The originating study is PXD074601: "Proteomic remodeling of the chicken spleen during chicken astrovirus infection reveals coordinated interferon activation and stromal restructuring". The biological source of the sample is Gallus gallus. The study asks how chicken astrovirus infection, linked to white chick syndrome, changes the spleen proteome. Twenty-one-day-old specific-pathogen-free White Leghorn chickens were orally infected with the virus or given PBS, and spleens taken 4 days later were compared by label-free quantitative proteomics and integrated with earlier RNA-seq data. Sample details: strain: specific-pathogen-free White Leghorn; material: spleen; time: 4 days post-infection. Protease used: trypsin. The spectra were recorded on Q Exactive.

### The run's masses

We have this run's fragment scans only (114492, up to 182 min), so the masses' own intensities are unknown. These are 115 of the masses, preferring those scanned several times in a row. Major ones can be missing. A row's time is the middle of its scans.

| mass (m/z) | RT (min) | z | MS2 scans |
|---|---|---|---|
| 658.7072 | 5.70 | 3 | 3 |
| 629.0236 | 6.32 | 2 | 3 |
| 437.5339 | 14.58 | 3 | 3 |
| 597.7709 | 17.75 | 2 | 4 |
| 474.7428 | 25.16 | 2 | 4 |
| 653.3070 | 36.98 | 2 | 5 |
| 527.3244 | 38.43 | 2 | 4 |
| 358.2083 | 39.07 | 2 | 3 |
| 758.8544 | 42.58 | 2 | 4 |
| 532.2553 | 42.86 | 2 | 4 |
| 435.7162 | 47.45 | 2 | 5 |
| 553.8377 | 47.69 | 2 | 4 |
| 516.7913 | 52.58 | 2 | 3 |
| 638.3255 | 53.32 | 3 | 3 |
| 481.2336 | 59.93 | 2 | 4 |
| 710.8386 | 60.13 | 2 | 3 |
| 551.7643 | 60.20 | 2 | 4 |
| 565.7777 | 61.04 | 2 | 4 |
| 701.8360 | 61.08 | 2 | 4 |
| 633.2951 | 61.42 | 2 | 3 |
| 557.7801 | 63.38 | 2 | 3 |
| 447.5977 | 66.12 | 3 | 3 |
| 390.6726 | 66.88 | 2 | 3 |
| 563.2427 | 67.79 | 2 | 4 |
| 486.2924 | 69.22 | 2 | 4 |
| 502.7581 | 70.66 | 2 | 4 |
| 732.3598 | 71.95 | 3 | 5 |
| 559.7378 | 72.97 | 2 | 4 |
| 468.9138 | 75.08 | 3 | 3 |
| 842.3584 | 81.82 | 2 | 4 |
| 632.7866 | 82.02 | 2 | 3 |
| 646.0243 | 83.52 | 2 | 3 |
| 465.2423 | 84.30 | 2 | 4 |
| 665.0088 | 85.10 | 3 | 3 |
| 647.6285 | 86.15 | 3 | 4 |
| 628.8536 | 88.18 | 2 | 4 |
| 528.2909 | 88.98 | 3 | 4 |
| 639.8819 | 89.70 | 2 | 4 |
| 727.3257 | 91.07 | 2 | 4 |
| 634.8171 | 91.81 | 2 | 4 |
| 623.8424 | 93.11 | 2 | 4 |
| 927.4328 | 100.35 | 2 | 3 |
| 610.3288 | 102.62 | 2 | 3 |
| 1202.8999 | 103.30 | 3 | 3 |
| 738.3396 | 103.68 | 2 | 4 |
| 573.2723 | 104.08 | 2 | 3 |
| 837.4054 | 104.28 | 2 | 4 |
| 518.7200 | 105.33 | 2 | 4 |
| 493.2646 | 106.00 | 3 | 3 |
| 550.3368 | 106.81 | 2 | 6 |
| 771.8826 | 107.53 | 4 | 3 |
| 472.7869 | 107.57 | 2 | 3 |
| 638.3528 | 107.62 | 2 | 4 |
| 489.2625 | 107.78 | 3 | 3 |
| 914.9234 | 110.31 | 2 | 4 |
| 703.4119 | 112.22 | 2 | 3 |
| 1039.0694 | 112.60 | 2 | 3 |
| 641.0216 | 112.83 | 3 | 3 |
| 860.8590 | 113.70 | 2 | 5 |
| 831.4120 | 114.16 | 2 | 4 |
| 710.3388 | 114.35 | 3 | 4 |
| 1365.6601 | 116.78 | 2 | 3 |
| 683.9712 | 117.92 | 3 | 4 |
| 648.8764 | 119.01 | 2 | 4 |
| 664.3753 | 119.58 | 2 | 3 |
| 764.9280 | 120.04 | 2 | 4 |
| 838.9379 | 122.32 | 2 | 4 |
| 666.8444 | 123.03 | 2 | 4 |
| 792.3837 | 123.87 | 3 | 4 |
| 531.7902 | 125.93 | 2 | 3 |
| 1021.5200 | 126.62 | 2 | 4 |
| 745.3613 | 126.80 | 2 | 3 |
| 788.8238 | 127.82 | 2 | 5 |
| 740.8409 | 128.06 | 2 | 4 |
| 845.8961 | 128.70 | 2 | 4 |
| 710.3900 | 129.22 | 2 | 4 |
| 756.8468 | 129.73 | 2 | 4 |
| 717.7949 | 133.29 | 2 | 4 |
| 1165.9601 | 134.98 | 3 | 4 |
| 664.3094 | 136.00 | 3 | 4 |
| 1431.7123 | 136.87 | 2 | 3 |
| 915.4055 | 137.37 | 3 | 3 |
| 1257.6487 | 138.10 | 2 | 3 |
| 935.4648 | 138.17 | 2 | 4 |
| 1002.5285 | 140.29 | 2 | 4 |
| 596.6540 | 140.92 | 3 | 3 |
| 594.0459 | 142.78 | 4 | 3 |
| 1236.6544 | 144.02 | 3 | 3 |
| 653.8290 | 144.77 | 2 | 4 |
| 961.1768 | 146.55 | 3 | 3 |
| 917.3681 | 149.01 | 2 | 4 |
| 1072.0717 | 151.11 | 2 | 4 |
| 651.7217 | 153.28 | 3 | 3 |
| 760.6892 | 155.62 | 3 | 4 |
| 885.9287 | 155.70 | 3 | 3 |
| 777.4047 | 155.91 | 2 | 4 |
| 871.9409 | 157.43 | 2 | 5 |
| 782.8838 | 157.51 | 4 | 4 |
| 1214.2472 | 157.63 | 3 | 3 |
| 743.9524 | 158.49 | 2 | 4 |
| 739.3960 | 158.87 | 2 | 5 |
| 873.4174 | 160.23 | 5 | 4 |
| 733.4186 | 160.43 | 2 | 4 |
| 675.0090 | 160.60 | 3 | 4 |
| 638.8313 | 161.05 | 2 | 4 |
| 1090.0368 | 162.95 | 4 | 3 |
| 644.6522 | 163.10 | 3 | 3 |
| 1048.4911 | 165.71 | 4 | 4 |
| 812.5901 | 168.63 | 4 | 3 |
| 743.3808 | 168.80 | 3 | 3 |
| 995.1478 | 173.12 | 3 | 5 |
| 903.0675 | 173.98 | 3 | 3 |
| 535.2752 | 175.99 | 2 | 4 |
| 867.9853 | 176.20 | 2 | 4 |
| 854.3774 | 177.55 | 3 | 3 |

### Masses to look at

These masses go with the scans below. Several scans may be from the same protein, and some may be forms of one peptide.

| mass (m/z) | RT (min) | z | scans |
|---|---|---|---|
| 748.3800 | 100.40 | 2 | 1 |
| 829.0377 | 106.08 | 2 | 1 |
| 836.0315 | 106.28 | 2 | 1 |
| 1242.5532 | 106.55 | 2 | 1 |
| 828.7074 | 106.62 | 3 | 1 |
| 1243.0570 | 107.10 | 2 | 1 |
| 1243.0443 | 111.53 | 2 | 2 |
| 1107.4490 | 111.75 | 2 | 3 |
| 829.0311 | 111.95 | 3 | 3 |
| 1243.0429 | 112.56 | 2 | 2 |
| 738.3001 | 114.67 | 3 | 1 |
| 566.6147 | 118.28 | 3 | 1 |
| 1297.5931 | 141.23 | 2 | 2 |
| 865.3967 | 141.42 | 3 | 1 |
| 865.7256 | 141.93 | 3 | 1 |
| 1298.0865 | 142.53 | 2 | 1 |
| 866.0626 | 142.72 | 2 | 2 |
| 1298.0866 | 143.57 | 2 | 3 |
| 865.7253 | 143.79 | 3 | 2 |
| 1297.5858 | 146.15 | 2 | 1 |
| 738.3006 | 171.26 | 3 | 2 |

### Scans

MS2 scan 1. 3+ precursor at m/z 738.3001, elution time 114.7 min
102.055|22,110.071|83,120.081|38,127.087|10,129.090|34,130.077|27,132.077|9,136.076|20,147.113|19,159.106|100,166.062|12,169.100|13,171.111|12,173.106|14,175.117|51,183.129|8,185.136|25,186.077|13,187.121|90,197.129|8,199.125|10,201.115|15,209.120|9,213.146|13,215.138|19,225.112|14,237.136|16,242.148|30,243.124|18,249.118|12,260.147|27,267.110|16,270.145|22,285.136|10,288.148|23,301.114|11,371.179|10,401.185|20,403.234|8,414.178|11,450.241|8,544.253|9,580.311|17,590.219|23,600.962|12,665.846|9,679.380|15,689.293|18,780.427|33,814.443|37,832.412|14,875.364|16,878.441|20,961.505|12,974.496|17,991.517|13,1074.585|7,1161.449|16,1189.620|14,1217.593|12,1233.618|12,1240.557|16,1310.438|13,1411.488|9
Peptide: SVTINADTTC(mmts)GNDWVC(mmts)EHR
ID confidence: high, 90%
From: Alpha-amylase (amy, Q98942)
Interpreted peaks: 102.055 [immonium E] | 110.071 [immonium H] | 169.100 [b2-H2O+] | 175.117 [y1+] | 270.145 [b3-H2O+] | 301.114 [internal-NAD] | 590.219 [y4+] | 689.293 [y5+] | 875.364 [y6+] | 1161.449 [y9+] | 1310.438 [y10+] | 1411.488 [y11+]

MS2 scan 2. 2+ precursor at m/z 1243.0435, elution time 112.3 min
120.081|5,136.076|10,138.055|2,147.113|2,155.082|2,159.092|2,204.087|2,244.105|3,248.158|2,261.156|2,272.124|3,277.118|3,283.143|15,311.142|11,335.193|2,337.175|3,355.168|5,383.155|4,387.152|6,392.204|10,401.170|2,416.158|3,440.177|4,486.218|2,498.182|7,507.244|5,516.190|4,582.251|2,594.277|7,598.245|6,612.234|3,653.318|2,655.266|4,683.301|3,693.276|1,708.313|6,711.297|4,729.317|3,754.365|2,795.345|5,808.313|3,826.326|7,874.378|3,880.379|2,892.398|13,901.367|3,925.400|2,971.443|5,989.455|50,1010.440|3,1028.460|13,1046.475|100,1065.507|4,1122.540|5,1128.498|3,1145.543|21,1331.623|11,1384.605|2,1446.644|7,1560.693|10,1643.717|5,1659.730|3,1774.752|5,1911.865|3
Peptide: YFEN(deam)GVDVNDWVGPPSNSDGSTK
ID confidence: high, 95%
From: Alpha-amylase (amy, Q98942)
Interpreted peaks: 120.081 [immonium F] | 136.076 [immonium Y] | 147.113 [y1+] | 155.082 [internal-GP] | 159.092 [immonium W] | 248.158 [y2+] | 272.124 [internal-N(deam)GV] | 277.118 [internal-FE] | 283.143 [a2+] | 311.142 [b2+] | 335.193 [y3+] | 387.152 [internal-N(deam)GVD] | 401.170 [internal-EN(deam)GV] | 416.158 [internal-NDW] | 440.177 [b3+] | 507.244 [y5+] | 594.277 [y6+] | 598.245 [internal-PPSNSD] | 612.234 [b5+] | 683.301 [a6+] | 693.276 [b6-H2O+] | 708.313 [y7+] | 711.297 [b6+] | 795.345 [y8+] | 808.313 [b7-H2O+] | 826.326 [b7+] | 874.378 [y9-H2O+] | 892.398 [y9+] | 925.400 [b8+] | 971.443 [y10-H2O+] | 989.455 [y10+] | 1028.460 [y11-H2O+] | 1046.475 [y11+] | 1128.498 [y12-NH3+] | 1145.543 [y12+] | 1331.623 [y13+] | 1446.644 [y14+] | 1560.693 [y15+] | 1659.730 [y16+] | 1774.752 [y17+]

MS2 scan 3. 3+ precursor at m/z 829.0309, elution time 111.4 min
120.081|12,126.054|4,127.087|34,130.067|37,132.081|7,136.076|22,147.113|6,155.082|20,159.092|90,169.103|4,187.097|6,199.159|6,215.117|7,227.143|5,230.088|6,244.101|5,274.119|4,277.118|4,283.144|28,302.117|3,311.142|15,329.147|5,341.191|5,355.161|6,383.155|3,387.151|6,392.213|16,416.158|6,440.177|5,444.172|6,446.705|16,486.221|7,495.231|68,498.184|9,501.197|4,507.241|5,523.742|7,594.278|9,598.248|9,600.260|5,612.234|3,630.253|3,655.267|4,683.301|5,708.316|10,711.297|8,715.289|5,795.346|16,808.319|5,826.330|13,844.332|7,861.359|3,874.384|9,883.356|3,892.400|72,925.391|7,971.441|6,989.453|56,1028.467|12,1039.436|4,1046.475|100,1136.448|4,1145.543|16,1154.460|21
Same neutral mass as scan 2, at another charge. Recurring here: that scan's y5+, y6+, y7+, y8+, y9+, y10+, y11+ and y12+.
Peptide: YFEN(deam)GVDVNDWVGPPSNSDGSTK
ID confidence: high, 95%
From: Alpha-amylase (amy, Q98942)
Interpreted peaks: 120.081 [immonium F] | 127.087 [internal-GP-CO] | 136.076 [immonium Y] | 147.113 [y1+] | 155.082 [internal-GP] | 159.092 [y3-H2O++] | 277.118 [internal-FE] | 283.144 [a2+] | 311.142 [b2+] | 329.147 [internal-DVN] | 387.151 [internal-N(deam)GVD] | 392.213 [y4+] | 416.158 [internal-NDW] | 440.177 [b3+] | 444.172 [internal-DVND] | 446.705 [y9++] | 486.221 [y10-H2O++] | 495.231 [y10++] | 501.197 [internal-PSNSD] | 507.241 [y5+] | 523.742 [y11++] | 594.278 [y6+] | 598.248 [internal-PPSNSD] | 612.234 [b5+] | 683.301 [a6+] | 708.316 [y7+] | 711.297 [b6+] | 795.346 [y8+] | 808.319 [b7-H2O+] | 826.330 [b7+] | 874.384 [y9-H2O+] | 892.400 [y9+] | 925.391 [b8+] | 971.441 [y10-H2O+] | 989.453 [y10+] | 1028.467 [y11-H2O+] | 1039.436 [b9+] | 1046.475 [y11+] | 1136.448 [b10-H2O+] | 1145.543 [y12+] | 1154.460 [b10+]

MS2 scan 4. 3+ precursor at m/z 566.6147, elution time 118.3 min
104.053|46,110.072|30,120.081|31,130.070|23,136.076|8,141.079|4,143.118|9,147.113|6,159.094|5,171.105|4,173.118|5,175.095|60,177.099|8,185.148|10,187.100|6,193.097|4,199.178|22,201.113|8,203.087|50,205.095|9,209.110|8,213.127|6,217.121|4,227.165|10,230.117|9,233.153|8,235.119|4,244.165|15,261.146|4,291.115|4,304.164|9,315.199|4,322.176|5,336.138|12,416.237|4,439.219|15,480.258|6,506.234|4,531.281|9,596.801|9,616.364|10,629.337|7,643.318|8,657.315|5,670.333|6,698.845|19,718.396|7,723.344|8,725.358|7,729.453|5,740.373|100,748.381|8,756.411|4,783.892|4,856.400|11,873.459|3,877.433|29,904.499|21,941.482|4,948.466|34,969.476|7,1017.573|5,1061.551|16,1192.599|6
Peptide: MAVGFMLAHPYGFTR
ID confidence: very high, 99%
From: Alpha-amylase (amy, Q98942)
Interpreted peaks: 104.053 [immonium M] | 110.072 [immonium H] | 120.081 [immonium F] | 136.076 [immonium Y] | 203.087 [b2+] | 235.119 [internal-HP] | 304.164 [internal-VGF] | 336.138 [internal-GFM] | 439.219 [y7++] | 480.258 [y4+] | 506.234 [b5+] | 531.281 [y9++] | 596.801 [y10++] | 643.318 [y5+] | 670.333 [y11++] | 698.845 [y12++] | 723.344 [y6-NH3+] | 740.373 [y6+] | 748.381 [y13++] | 783.892 [y14++] | 877.433 [y7+] | 948.466 [y8+] | 1061.551 [y9+] | 1192.599 [y10+]

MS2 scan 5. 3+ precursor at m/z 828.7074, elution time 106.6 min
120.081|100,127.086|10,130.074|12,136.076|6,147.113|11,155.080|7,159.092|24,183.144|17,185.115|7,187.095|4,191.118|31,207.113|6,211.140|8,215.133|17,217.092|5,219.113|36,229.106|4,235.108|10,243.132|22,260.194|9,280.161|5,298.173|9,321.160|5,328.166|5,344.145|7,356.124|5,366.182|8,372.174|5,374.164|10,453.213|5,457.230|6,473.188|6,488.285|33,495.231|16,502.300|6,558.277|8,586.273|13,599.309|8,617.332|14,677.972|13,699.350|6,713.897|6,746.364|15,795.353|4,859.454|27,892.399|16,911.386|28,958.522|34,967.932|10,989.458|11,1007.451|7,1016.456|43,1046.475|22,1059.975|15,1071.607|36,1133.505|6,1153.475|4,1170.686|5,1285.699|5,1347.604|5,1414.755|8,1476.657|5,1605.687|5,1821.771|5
Against scan 3, the neutral mass is about 0.97 Da lighter. Shared peaks include scan 3's y1+, y8+, y9+, y10+, y10++ and y11+. Shifted by that mass: scan 3's b10+ to 1153.475.
Peptide: YFENGVDVNDWVGPPSNSDGSTK
ID confidence: high, 90%
From: Alpha-amylase (amy, Q98942)
Interpreted peaks: 120.081 [immonium F] | 136.076 [immonium Y] | 147.113 [y1+] | 159.092 [y3-H2O++] | 495.231 [y10++] | 795.353 [y8+] | 892.399 [y9+] | 989.458 [y10+] | 1046.475 [y11+] | 1153.475 [b10+]
Probable co-eluting peptide: LEEDVIVLEDQNLK, charge 2, m/z 828.94; its peaks: 243.132 [b2+] | 372.174 [b3+] | 502.300 [y4+] | 586.273 [b5+] | 746.364 [y6+] | 859.454 [y7+] | 958.522 [y8+] | 1071.607 [y9+] | 1285.699 [y11+]

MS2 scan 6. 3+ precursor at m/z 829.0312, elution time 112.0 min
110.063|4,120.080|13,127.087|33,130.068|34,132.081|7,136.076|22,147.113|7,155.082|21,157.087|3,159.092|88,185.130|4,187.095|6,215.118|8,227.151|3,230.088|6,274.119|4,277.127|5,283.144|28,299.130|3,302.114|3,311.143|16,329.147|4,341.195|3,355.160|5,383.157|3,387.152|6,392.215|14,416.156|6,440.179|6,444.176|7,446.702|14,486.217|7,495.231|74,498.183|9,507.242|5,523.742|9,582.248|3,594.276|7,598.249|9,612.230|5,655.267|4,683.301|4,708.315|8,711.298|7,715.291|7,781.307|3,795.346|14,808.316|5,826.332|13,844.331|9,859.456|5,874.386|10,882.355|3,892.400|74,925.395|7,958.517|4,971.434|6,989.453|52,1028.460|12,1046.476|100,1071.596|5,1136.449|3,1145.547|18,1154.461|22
Same neutral mass as scan 2, in a different charge state and at about the same time. The peaks in common include that scan's y5+, y6+, y7+, y8+, y9+, y10+, y11+ and y12+.
Peptide: YFEN(deam)GVDVNDWVGPPSNSDGSTK
ID confidence: high, 95%
From: Alpha-amylase (amy, Q98942)
Interpreted peaks: 120.080 [immonium F] | 127.087 [internal-GP-CO] | 136.076 [immonium Y] | 147.113 [y1+] | 155.082 [internal-GP] | 274.119 [internal-DW-CO] | 283.144 [a2+] | 302.114 [internal-DW] | 311.143 [b2+] | 329.147 [internal-DVN] | 387.152 [internal-N(deam)GVD] | 392.215 [y4+] | 416.156 [internal-NDW] | 440.179 [b3+] | 444.176 [internal-DVND] | 446.702 [y9++] | 495.231 [y10++] | 507.242 [y5+] | 523.742 [y11++] | 594.276 [y6+] | 598.249 [internal-PPSNSD] | 612.230 [b5+] | 683.301 [a6+] | 708.315 [y7+] | 711.298 [b6+] | 795.346 [y8+] | 808.316 [b7-H2O+] | 826.332 [b7+] | 874.386 [y9-H2O+] | 892.400 [y9+] | 925.395 [b8+] | 971.434 [y10-H2O+] | 989.453 [y10+] | 1028.460 [y11-H2O+] | 1046.476 [y11+] | 1136.449 [b10-H2O+] | 1145.547 [y12+] | 1154.461 [b10+]

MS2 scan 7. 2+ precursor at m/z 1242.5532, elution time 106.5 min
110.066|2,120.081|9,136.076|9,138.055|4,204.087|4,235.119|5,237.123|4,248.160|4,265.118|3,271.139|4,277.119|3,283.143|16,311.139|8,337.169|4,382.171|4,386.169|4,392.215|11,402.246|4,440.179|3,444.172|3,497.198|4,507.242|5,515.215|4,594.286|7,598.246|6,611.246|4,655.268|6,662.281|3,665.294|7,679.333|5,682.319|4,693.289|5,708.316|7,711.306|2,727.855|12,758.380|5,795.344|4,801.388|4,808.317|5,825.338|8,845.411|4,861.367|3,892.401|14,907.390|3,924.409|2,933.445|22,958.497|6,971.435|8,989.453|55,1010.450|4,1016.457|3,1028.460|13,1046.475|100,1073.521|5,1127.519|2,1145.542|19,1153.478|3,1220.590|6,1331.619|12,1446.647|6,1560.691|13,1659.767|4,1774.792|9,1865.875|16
The same neutral mass as scan 5, at another charge and at about the same time. Recurring here: that scan's b10+, y8+, y9+, y10+ and y11+.
Peptide: YFENGVDVNDWVGPPSNSDGSTK
ID confidence: very high, 99%
From: Alpha-amylase (amy, Q98942)
Interpreted peaks: 120.081 [immonium F] | 136.076 [immonium Y] | 248.160 [y2+] | 271.139 [internal-NGV] | 277.119 [internal-FE] | 283.143 [a2+] | 311.139 [b2+] | 386.169 [internal-NGVD] | 392.215 [y4+] | 440.179 [b3+] | 444.172 [internal-DVND] | 507.242 [y5+] | 598.246 [internal-PPSNSD] | 611.246 [b5+] | 693.289 [b6-NH3+] | 708.316 [y7+] | 795.344 [y8+] | 808.317 [b7-NH3+] | 825.338 [b7+] | 892.401 [y9+] | 907.390 [b8-NH3+] | 924.409 [b8+] | 971.435 [y10-H2O+] | 989.453 [y10+] | 1028.460 [y11-H2O+] | 1046.475 [y11+] | 1145.542 [y12+] | 1153.478 [b10+] | 1331.619 [y13+] | 1446.647 [y14+] | 1560.691 [y15+] | 1659.767 [y16+] | 1774.792 [y17+]

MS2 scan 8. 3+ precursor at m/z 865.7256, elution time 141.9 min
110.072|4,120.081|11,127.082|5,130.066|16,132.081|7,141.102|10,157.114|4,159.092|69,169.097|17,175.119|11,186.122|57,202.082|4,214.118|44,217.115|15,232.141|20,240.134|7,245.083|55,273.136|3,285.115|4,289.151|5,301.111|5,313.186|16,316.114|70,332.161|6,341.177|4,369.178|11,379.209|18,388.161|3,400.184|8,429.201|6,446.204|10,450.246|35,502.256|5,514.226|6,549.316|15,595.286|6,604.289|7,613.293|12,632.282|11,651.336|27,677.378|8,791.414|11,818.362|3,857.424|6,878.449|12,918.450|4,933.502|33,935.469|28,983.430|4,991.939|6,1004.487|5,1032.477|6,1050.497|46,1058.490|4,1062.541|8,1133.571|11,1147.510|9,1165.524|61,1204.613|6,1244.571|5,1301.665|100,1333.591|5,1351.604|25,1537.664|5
Peptide: NVVDGQPFSNWWDN(deam)GSNQVAFGR
ID confidence: very high, 99%
From: Alpha-amylase (amy, Q98942)
Interpreted peaks: 120.081 [immonium F] | 159.092 [immonium W] | 175.119 [y1+] | 186.122 [a2+] | 202.082 [internal-SN] | 214.118 [b2+] | 217.115 [y4-NH3++] | 232.141 [y2+] | 313.186 [b3+] | 332.161 [internal-PFS] | 379.209 [y3+] | 388.161 [internal-SNW] | 400.184 [internal-VDGQ] | 446.204 [internal-PFSN] | 450.246 [y4+] | 549.316 [y5+] | 595.286 [b6-H2O+] | 613.293 [b6+] | 632.282 [internal-PFSNW] | 677.378 [y6+] | 791.414 [y7+] | 818.362 [internal-PFSNWW] | 857.424 [b8+] | 878.449 [y8+] | 918.450 [y9-NH3+] | 935.469 [y9+] | 983.430 [y17-NH3++] | 991.939 [y17++] | 1032.477 [y10-H2O+] | 1050.497 [y10+] | 1058.490 [b10+] | 1147.510 [y11-H2O+] | 1165.524 [y11+] | 1244.571 [b11+] | 1333.591 [y12-H2O+] | 1351.604 [y12+]

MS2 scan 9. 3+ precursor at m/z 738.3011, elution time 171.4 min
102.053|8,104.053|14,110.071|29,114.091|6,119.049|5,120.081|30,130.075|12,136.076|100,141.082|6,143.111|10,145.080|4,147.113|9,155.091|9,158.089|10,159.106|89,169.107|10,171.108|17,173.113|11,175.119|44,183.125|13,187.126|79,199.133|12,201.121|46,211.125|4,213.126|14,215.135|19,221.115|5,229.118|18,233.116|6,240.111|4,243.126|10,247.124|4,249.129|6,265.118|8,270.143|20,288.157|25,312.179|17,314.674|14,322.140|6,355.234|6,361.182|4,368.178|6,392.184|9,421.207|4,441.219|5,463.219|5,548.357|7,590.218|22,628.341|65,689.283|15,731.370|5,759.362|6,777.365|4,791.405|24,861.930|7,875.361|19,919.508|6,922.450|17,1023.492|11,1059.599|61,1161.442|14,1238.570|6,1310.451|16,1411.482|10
Same precursor as scan 1, but 57 min later. Recurring here: scan 1's y1+, y4+, y5+, y6+, y9+, y10+ and y11+.
Peptide: SVTINADTTC(mmts)GNDWVC(mmts)EHR
ID confidence: very high, 99%
From: Alpha-amylase (amy, Q98942)
Interpreted peaks: 102.053 [immonium E] | 110.071 [immonium H] | 175.119 [y1+] | 221.115 [y3++] | 270.143 [b3-H2O+] | 288.157 [b3+] | 312.179 [y2+] | 441.219 [y3+] | 590.218 [y4+] | 689.283 [y5+] | 875.361 [y6+] | 1161.442 [y9+] | 1310.451 [y10+] | 1411.482 [y11+]
Probable co-eluting peptide: DLYANTVLSGGTTMYPGIADR, charge 3, m/z 739.03; its peaks: 229.118 [b2+] | 361.182 [y3+] | 392.184 [b3+] | 463.219 [b4+] | 628.341 [y6+] | 791.405 [y7+] | 1023.492 [y9+]

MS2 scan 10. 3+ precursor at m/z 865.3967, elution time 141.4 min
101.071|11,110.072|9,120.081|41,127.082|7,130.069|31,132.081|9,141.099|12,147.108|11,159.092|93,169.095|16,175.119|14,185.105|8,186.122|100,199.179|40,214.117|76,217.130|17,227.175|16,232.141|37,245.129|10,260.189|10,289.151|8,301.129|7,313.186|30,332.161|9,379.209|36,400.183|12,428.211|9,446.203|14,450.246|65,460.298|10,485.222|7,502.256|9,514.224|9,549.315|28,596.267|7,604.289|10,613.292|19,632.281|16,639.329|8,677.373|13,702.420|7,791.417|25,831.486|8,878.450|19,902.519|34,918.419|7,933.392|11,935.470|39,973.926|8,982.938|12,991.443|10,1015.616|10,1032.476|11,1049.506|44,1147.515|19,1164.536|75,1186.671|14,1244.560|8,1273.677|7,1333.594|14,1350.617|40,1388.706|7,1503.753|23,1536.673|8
Against scan 8, the neutral mass is about 0.99 Da lighter. Shared peaks include scan 8's y2+, y3+, y4+, y5+, y6+, y7+, y8+ and y9+. Shifted by that mass, divided by the ion's charge: that scan's y10+ to 1049.506, y11+ to 1164.536, y12+ to 1350.617, y17++ to 991.443.
Peptide: NVVDGQPFSNWWDNGSNQVAFGR
ID confidence: very high, 99%
From: Alpha-amylase (amy, Q98942)
Interpreted peaks: 101.071 [immonium Q] | 120.081 [immonium F] | 159.092 [immonium W] | 175.119 [y1+] | 186.122 [a2+] | 214.117 [b2+] | 232.141 [y2+] | 245.129 [internal-PF] | 301.129 [internal-NW] | 313.186 [b3+] | 332.161 [internal-PFS] | 379.209 [y3+] | 400.183 [internal-VDGQ] | 428.211 [b4+] | 446.203 [internal-PFSN] | 450.246 [y4+] | 549.315 [y5+] | 596.267 [b6-NH3+] | 613.292 [b6+] | 632.281 [internal-PFSNW] | 677.373 [y6+] | 791.417 [y7+] | 878.450 [y8+] | 935.470 [y9+] | 982.938 [y17-NH3++] | 991.443 [y17++] | 1032.476 [y10-NH3+] | 1049.506 [y10+] | 1147.515 [y11-NH3+] | 1164.536 [y11+] | 1244.560 [b11+] | 1333.594 [y12-NH3+] | 1350.617 [y12+]

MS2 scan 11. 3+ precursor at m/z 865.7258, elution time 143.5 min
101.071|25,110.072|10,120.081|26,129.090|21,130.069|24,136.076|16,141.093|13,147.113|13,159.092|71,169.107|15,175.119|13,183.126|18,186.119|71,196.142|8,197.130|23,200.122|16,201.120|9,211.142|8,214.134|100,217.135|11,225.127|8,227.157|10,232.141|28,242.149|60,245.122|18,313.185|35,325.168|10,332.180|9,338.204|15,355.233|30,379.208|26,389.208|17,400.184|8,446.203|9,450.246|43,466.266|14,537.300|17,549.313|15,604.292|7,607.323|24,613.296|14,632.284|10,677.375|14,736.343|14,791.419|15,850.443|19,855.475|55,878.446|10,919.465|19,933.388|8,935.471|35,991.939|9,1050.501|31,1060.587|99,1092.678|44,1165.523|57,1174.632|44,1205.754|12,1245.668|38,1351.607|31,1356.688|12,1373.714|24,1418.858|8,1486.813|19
Same precursor as scan 8, but 2 min later. Shared peaks include scan 8's y6+, y7+, y8+, y9+, y10+, y11+, y12+ and y17++.
Peptide: NVVDGQPFSNWWDN(deam)GSNQVAFGR
ID confidence: very high, 99%
From: Alpha-amylase (amy, Q98942)
Interpreted peaks: 101.071 [immonium Q] | 120.081 [immonium F] | 159.092 [immonium W] | 175.119 [y1+] | 232.141 [y2+] | 313.185 [b3+] | 379.208 [y3+] | 400.184 [internal-VDGQ] | 446.203 [internal-PFSN] | 450.246 [y4+] | 549.313 [y5+] | 613.296 [b6+] | 632.284 [internal-PFSNW] | 677.375 [y6+] | 791.419 [y7+] | 878.446 [y8+] | 935.471 [y9+] | 991.939 [y17++] | 1050.501 [y10+] | 1165.523 [y11+] | 1351.607 [y12+]

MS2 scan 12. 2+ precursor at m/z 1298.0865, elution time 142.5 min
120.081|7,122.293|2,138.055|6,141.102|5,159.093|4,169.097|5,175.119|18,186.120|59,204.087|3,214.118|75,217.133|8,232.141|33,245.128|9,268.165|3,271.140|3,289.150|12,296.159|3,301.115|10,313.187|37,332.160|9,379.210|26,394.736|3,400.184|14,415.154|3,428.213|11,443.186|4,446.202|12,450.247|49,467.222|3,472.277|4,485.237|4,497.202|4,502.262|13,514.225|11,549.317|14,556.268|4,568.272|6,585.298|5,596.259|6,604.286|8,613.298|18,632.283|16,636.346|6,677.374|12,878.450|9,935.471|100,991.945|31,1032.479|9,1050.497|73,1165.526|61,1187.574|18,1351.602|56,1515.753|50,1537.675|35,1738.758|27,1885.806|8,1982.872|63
Same neutral mass as scan 11, at another charge. The peaks in common include scan 11's y5+, y6+, y8+, y9+, y10+, y11+, y12+ and y17++.
Peptide: NVVDGQPFSNWWDN(deam)GSNQVAFGR
ID confidence: very high, 99%
From: Alpha-amylase (amy, Q98942)
Interpreted peaks: 120.081 [immonium F] | 159.093 [immonium W] | 175.119 [y1+] | 214.118 [b2+] | 217.133 [internal-PF-CO] | 232.141 [y2+] | 245.128 [internal-PF] | 296.159 [b3-NH3+] | 301.115 [internal-DGQ] | 313.187 [b3+] | 332.160 [internal-PFS] | 379.210 [y3+] | 400.184 [internal-VDGQ] | 428.213 [b4+] | 446.202 [internal-PFSN] | 450.247 [y4+] | 467.222 [b5-H2O+] | 485.237 [b5+] | 549.317 [y5+] | 585.298 [a6+] | 613.298 [b6+] | 632.283 [internal-PFSNW] | 677.374 [y6+] | 878.450 [y8+] | 935.471 [y9+] | 991.945 [y17++] | 1032.479 [y10-H2O+] | 1050.497 [y10+] | 1165.526 [y11+] | 1351.602 [y12+] | 1537.675 [y13+] | 1738.758 [y15+] | 1982.872 [y17+]

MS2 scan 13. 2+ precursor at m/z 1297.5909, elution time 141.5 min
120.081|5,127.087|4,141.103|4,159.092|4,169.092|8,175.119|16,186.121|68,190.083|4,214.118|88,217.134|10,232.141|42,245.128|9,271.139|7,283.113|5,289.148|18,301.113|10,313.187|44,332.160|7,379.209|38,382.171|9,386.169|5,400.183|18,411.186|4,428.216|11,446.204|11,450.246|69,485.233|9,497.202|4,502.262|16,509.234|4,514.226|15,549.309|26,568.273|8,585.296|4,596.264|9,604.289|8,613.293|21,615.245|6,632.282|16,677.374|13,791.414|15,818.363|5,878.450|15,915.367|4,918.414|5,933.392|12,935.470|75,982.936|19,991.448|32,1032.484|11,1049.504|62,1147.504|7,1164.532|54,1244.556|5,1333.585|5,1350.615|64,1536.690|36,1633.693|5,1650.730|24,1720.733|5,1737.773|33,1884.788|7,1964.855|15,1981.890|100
The same neutral mass as scan 10, in a different charge state and at about the same time. Shared peaks include that scan's y6+, y7+, y8+, y9+, y10+, y11+, y12+ and y17++.
Peptide: NVVDGQPFSNWWDNGSNQVAFGR
ID confidence: very high, 99%
From: Alpha-amylase (amy, Q98942)
Interpreted peaks: 120.081 [immonium F] | 159.092 [immonium W] | 175.119 [y1+] | 186.121 [a2+] | 214.118 [b2+] | 217.134 [internal-PF-CO] | 232.141 [y2+] | 245.128 [internal-PF] | 301.113 [internal-DGQ] | 313.187 [b3+] | 332.160 [internal-PFS] | 379.209 [y3+] | 400.183 [internal-VDGQ] | 411.186 [b4-NH3+] | 428.216 [b4+] | 446.204 [internal-PFSN] | 450.246 [y4+] | 485.233 [b5+] | 549.309 [y5+] | 585.296 [a6+] | 596.264 [b6-NH3+] | 613.293 [b6+] | 632.282 [internal-PFSNW] | 677.374 [y6+] | 791.414 [y7+] | 818.363 [internal-PFSNWW] | 878.450 [y8+] | 935.470 [y9+] | 982.936 [y17-NH3++] | 991.448 [y17++] | 1032.484 [y10-NH3+] | 1049.504 [y10+] | 1147.504 [y11-NH3+] | 1164.532 [y11+] | 1244.556 [b11+] | 1333.585 [y12-NH3+] | 1350.615 [y12+] | 1536.690 [y13+] | 1633.693 [y14-NH3+] | 1650.730 [y14+] | 1720.733 [y15-NH3+] | 1737.773 [y15+] | 1964.855 [y17-NH3+] | 1981.890 [y17+]

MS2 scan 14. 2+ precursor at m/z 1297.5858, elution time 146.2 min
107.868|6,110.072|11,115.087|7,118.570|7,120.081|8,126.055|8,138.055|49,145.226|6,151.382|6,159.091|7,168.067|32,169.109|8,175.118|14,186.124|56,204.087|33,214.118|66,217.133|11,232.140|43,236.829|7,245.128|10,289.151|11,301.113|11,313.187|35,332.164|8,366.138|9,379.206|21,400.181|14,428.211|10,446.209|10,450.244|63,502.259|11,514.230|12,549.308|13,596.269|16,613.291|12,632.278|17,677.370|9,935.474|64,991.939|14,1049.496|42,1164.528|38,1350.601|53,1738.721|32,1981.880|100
The same precursor as scan 13, but 5 min later. Shared peaks include that scan's y4+, y5+, y6+, y9+, y10+, y11+, y12+ and y17+.
Peptide: NVVDGQPFSNWWDNGSNQVAFGR
ID confidence: high, 90%
From: Alpha-amylase (amy, Q98942)
Interpreted peaks: 120.081 [immonium F] | 159.091 [immonium W] | 175.118 [y1+] | 186.124 [a2+] | 214.118 [b2+] | 217.133 [internal-PF-CO] | 232.140 [y2+] | 245.128 [internal-PF] | 301.113 [internal-DGQ] | 313.187 [b3+] | 379.206 [y3+] | 400.181 [internal-VDGQ] | 428.211 [b4+] | 450.244 [y4+] | 549.308 [y5+] | 596.269 [b6-NH3+] | 613.291 [b6+] | 632.278 [internal-PFSNW] | 677.370 [y6+] | 935.474 [y9+] | 1049.496 [y10+] | 1164.528 [y11+] | 1350.601 [y12+] | 1981.880 [y17+]

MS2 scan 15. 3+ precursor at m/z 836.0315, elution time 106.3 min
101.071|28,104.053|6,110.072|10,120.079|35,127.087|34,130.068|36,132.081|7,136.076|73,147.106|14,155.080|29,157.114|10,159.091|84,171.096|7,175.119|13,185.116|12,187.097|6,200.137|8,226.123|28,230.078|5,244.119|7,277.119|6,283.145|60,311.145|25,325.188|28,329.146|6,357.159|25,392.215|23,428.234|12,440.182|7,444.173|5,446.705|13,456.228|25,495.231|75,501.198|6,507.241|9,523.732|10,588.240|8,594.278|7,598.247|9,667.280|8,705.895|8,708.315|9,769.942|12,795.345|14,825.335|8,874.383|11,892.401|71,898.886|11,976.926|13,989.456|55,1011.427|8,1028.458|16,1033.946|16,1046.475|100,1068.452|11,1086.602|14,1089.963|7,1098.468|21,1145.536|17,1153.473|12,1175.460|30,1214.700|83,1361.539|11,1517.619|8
Compared with scan 5, this peptide measures about 21.97 Da heavier. The peaks in common include that scan's y8+, y9+, y10+, y10++ and y11+. Shifted by that mass: that scan's b10+ to 1175.460.
Peptide: YFENGVDVNDWVGPPSNSDGSTK and a sodium ion in place of a proton (+21.982 Da), position not fixed by the fragments
ID confidence: high, 90%
From: Alpha-amylase (amy, Q98942)
Interpreted peaks: 120.079 [immonium F] | 127.087 [internal-GP-CO] | 136.076 [immonium Y] | 155.080 [internal-GP] | 159.091 [immonium W] | 277.119 [internal-FE] | 283.145 [a2+] | 311.145 [b2+] | 329.146 [internal-DVN] | 392.215 [y4+] | 440.182 [b3+] | 446.705 [y9++] | 495.231 [y10++] | 507.241 [y5+] | 523.732 [y11++] | 594.278 [y6+] | 598.247 [internal-PPSNSD] | 708.315 [y7+] | 795.345 [y8+] | 825.335 [b7+] | 874.383 [y9-H2O+] | 892.401 [y9+] | 898.886 [y17++] | 976.926 [y19++] | 989.456 [y10+] | 1028.458 [y11-H2O+] | 1033.946 [y20++] | 1046.475 [y11+] | 1089.963 [y21-NH3++] | 1098.468 [y21++] | 1145.536 [y12+] | 1175.460 [b10+] | 1361.539 [b11+] | 1517.619 [b13+]

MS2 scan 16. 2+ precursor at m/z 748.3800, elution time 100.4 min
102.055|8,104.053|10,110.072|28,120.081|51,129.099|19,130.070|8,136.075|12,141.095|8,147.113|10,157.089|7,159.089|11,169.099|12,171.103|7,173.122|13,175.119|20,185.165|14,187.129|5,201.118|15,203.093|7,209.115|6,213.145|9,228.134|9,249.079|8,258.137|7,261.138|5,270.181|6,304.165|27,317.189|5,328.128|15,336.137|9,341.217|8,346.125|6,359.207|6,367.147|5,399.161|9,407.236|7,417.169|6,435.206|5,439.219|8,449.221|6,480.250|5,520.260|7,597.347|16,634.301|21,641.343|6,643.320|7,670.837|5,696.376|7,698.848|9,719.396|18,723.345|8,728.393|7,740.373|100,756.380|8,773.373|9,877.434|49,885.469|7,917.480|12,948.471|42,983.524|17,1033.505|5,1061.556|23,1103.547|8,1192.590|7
Compared with scan 4, the neutral mass is about 202.08 Da lighter. Recurring here: that scan's y5+, y6+, y7+, y7++, y8+, y9+, y10+ and y12++. Moved by the same mass: scan 4's b5+ to 304.165 (b3+ here).
Peptide: VGFMLAHPYGFTR
ID confidence: very high, 99%
From: Alpha-amylase (amy, Q98942)
Interpreted peaks: 104.053 [immonium M] | 110.072 [immonium H] | 120.081 [immonium F] | 136.075 [immonium Y] | 175.119 [y1+] | 304.165 [b3+] | 336.137 [internal-GFM] | 435.206 [b4+] | 439.219 [y7++] | 449.221 [internal-GFML] | 480.250 [y4+] | 643.320 [y5+] | 698.848 [y12++] | 723.345 [y6-NH3+] | 728.393 [a7+] | 740.373 [y6+] | 756.380 [b7+] | 877.434 [y7+] | 948.471 [y8+] | 1061.556 [y9+] | 1192.590 [y10+]

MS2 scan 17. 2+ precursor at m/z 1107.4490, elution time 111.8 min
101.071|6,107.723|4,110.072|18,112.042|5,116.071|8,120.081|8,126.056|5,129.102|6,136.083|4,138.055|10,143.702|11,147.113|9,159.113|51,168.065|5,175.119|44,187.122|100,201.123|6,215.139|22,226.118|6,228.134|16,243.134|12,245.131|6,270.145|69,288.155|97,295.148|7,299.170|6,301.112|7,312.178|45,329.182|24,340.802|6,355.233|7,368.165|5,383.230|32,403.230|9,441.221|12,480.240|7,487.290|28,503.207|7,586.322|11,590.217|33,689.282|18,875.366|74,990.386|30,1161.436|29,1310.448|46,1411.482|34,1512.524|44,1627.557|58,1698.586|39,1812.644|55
Peptide: SVTINADTTC(mmts)GNDWVC(mmts)EHR isolated at M+1
ID confidence: very high, 99%
From: Alpha-amylase (amy, Q98942)
Interpreted peaks: 110.072 [immonium H] | 159.113 [a2+] | 175.119 [y1+] | 201.123 [internal-VT] | 215.139 [internal-TI] | 228.134 [internal-IN] | 270.145 [b3-H2O+] | 288.155 [b3+] | 295.148 [y2-NH3+] | 299.170 [internal-INA] | 301.112 [internal-NAD] | 312.178 [y2+] | 329.182 [internal-TIN] | 383.230 [b4-H2O+] | 441.221 [y3+] | 586.322 [b6+] | 590.217 [y4+] | 689.282 [y5+] | 875.366 [y6+] | 990.386 [y7+] | 1161.436 [y9+] | 1310.448 [y10+] | 1411.482 [y11+] | 1512.524 [y12+] | 1627.557 [y13+] | 1698.586 [y14+] | 1812.644 [y15+]

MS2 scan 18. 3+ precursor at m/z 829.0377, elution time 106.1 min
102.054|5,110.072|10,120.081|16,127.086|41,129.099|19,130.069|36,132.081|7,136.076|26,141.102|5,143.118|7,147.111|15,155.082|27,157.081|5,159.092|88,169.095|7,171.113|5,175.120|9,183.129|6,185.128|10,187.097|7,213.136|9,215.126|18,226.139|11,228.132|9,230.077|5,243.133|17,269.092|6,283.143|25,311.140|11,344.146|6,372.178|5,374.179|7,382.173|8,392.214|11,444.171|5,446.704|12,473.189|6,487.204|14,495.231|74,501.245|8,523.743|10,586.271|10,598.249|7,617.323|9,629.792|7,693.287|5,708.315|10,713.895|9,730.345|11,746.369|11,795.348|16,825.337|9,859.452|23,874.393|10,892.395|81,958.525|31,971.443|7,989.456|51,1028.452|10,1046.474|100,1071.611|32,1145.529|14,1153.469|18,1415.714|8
Peptide: YFENGVDVNDWVGPPSNSDGSTK isolated at M+1
ID confidence: very high, 99%
From: Alpha-amylase (amy, Q98942)
Interpreted peaks: 102.054 [immonium E] | 120.081 [immonium F] | 127.086 [internal-GP-CO] | 136.076 [immonium Y] | 147.111 [y1+] | 155.082 [internal-GP] | 159.092 [y3-H2O++] | 230.077 [internal-ND] | 283.143 [a2+] | 311.140 [b2+] | 392.214 [y4+] | 444.171 [internal-DVND] | 446.704 [y9++] | 495.231 [y10++] | 523.743 [y11++] | 598.249 [internal-PPSNSD] | 693.287 [b6-NH3+] | 708.315 [y7+] | 795.348 [y8+] | 825.337 [b7+] | 874.393 [y9-H2O+] | 892.395 [y9+] | 971.443 [y10-H2O+] | 989.456 [y10+] | 1028.452 [y11-H2O+] | 1046.474 [y11+] | 1145.529 [y12+] | 1153.469 [b10+]

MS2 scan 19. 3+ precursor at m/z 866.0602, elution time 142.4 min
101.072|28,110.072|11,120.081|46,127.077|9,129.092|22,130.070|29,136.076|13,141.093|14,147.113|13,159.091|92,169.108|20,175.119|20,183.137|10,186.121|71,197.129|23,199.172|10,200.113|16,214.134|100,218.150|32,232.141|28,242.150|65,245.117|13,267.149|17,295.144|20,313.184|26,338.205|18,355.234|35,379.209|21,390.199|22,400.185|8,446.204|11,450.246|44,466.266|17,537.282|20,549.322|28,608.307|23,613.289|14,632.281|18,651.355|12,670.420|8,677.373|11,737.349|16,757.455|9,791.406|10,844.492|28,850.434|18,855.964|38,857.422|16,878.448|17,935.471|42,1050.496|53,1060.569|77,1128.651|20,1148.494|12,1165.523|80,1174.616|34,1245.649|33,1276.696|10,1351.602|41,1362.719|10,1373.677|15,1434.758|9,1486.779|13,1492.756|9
Peptide: NVVDGQPFSNWWDN(deam)GSNQVAFGR isolated at M+1
ID confidence: high, 90%
From: Alpha-amylase (amy, Q98942)
Interpreted peaks: 101.072 [immonium Q] | 120.081 [immonium F] | 159.091 [immonium W] | 175.119 [y1+] | 186.121 [a2+] | 232.141 [y2+] | 313.184 [b3+] | 379.209 [y3+] | 400.185 [internal-VDGQ] | 446.204 [internal-PFSN] | 450.246 [y4+] | 613.289 [b6+] | 632.281 [internal-PFSNW] | 677.373 [y6+] | 857.422 [b8+] | 878.448 [y8+] | 935.471 [y9+] | 1050.496 [y10+] | 1148.494 [y11-NH3+] | 1165.523 [y11+] | 1351.602 [y12+]

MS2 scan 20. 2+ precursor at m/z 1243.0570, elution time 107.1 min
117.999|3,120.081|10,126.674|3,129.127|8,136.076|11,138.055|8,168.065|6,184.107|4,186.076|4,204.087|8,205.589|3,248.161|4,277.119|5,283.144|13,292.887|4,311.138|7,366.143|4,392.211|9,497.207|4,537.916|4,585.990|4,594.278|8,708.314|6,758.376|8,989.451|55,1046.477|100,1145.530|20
Peptide: YFENGVDVNDWVGPPSNSDGSTK isolated at M+1
ID confidence: high, 85%
Could also be: none of these, very low, 15%
From: Alpha-amylase (amy, Q98942)
Interpreted peaks: 120.081 [immonium F] | 136.076 [immonium Y] | 248.161 [y2+] | 277.119 [internal-FE] | 283.144 [a2+] | 311.138 [b2+] | 392.211 [y4+] | 594.278 [y6+] | 708.314 [y7+] | 989.451 [y10+] | 1046.477 [y11+] | 1145.530 [y12+]

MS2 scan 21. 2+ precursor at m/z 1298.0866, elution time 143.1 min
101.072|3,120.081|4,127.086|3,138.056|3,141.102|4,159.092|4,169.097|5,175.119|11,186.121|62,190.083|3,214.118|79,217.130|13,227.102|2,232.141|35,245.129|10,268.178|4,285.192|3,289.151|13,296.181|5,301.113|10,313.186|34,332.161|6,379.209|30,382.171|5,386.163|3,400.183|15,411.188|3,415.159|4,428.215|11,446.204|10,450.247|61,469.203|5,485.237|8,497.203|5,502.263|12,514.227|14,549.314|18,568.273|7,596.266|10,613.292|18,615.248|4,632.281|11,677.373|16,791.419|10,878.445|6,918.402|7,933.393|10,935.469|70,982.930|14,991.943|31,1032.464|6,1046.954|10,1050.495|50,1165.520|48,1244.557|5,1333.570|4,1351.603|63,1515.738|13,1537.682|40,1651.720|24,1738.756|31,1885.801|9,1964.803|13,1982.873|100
The same precursor as scan 12. Recurring here: scan 12's y9+, y10+, y11+, y12+, y13+, y15+, y17+ and y17++.
Peptide: NVVDGQPFSNWWDN(deam)GSNQVAFGR
ID confidence: very high, 99%
From: Alpha-amylase (amy, Q98942)
Interpreted peaks: 101.072 [immonium Q] | 120.081 [immonium F] | 159.092 [immonium W] | 175.119 [y1+] | 186.121 [a2+] | 214.118 [b2+] | 232.141 [y2+] | 245.129 [internal-PF] | 285.192 [a3+] | 301.113 [internal-DGQ] | 313.186 [b3+] | 332.161 [internal-PFS] | 379.209 [y3+] | 400.183 [internal-VDGQ] | 411.188 [b4-NH3+] | 428.215 [b4+] | 446.204 [internal-PFSN] | 450.247 [y4+] | 485.237 [b5+] | 549.314 [y5+] | 596.266 [b6-NH3+] | 613.292 [b6+] | 632.281 [internal-PFSNW] | 677.373 [y6+] | 791.419 [y7+] | 878.445 [y8+] | 935.469 [y9+] | 982.930 [y17-H2O++] | 991.943 [y17++] | 1050.495 [y10+] | 1165.520 [y11+] | 1244.557 [b11+] | 1351.603 [y12+] | 1537.682 [y13+] | 1651.720 [y14+] | 1738.756 [y15+] | 1982.873 [y17+]

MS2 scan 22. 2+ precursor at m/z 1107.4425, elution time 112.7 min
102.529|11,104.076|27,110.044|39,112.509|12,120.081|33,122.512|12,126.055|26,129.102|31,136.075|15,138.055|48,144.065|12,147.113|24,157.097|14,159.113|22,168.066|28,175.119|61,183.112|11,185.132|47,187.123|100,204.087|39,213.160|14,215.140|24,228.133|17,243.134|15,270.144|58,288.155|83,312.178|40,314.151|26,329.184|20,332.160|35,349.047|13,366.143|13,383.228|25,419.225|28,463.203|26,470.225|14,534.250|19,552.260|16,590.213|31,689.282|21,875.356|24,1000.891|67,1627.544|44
Peptide: SVTINADTTC(mmts)GNDWVC(mmts)EHR isolated at M+1
ID confidence: low, 50%
Could also be: SVTIN(deam)ADTTC(mmts)GNDWVC(mmts)EHR, very low, 35%; none of these, very low, 15%
A deamidated peptide is hard to tell from a heavier isotope of the unmodified one.
From: Alpha-amylase (amy, Q98942)
Interpreted peaks, taking the likeliest candidate: 159.113 [a2+] | 175.119 [y1+] | 270.144 [b3-H2O+] | 288.155 [b3+] | 312.178 [y2+] | 383.228 [b4-H2O+] | 590.213 [y4+] | 689.282 [y5+] | 875.356 [y6+] | 1627.544 [y13+]

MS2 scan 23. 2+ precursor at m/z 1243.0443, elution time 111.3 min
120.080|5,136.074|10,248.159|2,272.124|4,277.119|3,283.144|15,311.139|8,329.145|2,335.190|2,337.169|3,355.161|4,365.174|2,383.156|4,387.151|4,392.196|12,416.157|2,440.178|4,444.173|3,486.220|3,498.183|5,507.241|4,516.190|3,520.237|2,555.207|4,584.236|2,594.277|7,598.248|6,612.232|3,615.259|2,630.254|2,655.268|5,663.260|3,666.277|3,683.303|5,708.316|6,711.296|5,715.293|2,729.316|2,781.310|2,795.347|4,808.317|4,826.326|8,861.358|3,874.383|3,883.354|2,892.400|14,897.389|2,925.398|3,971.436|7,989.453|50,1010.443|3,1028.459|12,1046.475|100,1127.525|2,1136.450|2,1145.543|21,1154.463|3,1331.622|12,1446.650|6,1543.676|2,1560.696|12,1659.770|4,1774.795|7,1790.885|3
Same precursor as scan 2. Shared peaks include that scan's y8+, y9+, y10+, y11+, y12+, y13+, y14+ and y15+.
Peptide: YFEN(deam)GVDVNDWVGPPSNSDGSTK
ID confidence: very high, 99%
From: Alpha-amylase (amy, Q98942)
Interpreted peaks: 120.080 [immonium F] | 136.074 [immonium Y] | 248.159 [y2+] | 272.124 [internal-N(deam)GV] | 277.119 [internal-FE] | 283.144 [a2+] | 311.139 [b2+] | 329.145 [internal-DVN] | 335.190 [y3+] | 387.151 [internal-N(deam)GVD] | 416.157 [internal-NDW] | 440.178 [b3+] | 444.173 [internal-DVND] | 507.241 [y5+] | 555.207 [b4+] | 584.236 [a5+] | 594.277 [y6+] | 598.248 [internal-PPSNSD] | 612.232 [b5+] | 683.303 [a6+] | 708.316 [y7+] | 711.296 [b6+] | 795.347 [y8+] | 808.317 [b7-H2O+] | 826.326 [b7+] | 874.383 [y9-H2O+] | 892.400 [y9+] | 925.398 [b8+] | 971.436 [y10-H2O+] | 989.453 [y10+] | 1028.459 [y11-H2O+] | 1046.475 [y11+] | 1127.525 [y12-H2O+] | 1136.450 [b10-H2O+] | 1145.543 [y12+] | 1154.463 [b10+] | 1331.622 [y13+] | 1446.650 [y14+] | 1543.676 [y15-NH3+] | 1560.696 [y15+] | 1659.770 [y16+] | 1774.795 [y17+]

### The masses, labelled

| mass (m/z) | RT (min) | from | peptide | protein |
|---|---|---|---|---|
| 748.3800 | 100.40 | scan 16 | VGFMLAHPYGFTR | amy |
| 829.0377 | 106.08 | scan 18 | YFENGVDVNDWVGPPSNSDGSTK isolated at M+1 | amy |
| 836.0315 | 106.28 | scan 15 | YFENGVDVNDWVGPPSNSDGSTK and a sodium ion in place of a proton (+21.982 Da), position not fixed by the fragments | amy |
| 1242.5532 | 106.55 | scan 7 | YFENGVDVNDWVGPPSNSDGSTK | amy |
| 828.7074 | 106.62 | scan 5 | YFENGVDVNDWVGPPSNSDGSTK | amy |
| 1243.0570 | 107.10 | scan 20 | YFENGVDVNDWVGPPSNSDGSTK isolated at M+1 | amy |
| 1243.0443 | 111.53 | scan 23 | YFEN(deam)GVDVNDWVGPPSNSDGSTK | amy |
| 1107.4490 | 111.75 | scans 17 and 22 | SVTINADTTC(mmts)GNDWVC(mmts)EHR isolated at M+1 | amy |
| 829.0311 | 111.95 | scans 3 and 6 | YFEN(deam)GVDVNDWVGPPSNSDGSTK | amy |
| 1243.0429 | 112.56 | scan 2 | YFEN(deam)GVDVNDWVGPPSNSDGSTK | amy |
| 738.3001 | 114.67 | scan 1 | SVTINADTTC(mmts)GNDWVC(mmts)EHR | amy |
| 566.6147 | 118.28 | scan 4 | MAVGFMLAHPYGFTR | amy |
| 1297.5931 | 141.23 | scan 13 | NVVDGQPFSNWWDNGSNQVAFGR | amy |
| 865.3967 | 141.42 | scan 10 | NVVDGQPFSNWWDNGSNQVAFGR | amy |
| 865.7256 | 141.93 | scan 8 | NVVDGQPFSNWWDN(deam)GSNQVAFGR | amy |
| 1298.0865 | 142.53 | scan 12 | NVVDGQPFSNWWDN(deam)GSNQVAFGR | amy |
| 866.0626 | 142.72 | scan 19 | NVVDGQPFSNWWDN(deam)GSNQVAFGR isolated at M+1 | amy |
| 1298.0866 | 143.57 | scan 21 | NVVDGQPFSNWWDN(deam)GSNQVAFGR | amy |
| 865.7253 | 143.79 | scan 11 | NVVDGQPFSNWWDN(deam)GSNQVAFGR | amy |
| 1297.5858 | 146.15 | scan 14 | NVVDGQPFSNWWDNGSNQVAFGR | amy |
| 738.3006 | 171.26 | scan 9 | SVTINADTTC(mmts)GNDWVC(mmts)EHR | amy |

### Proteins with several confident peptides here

- Scans 1, 2, 3, 4, 5, 6, 7, 8, 9, 10, 11, 12, 13, 14, 15, 16, 17, 18, 19, 20, 21, 22 and 23: 5 peptides of Alpha-amylase (amy, Q98942). These scans cover residues 338-352, 362-403 and 415-437 of its 512 residues.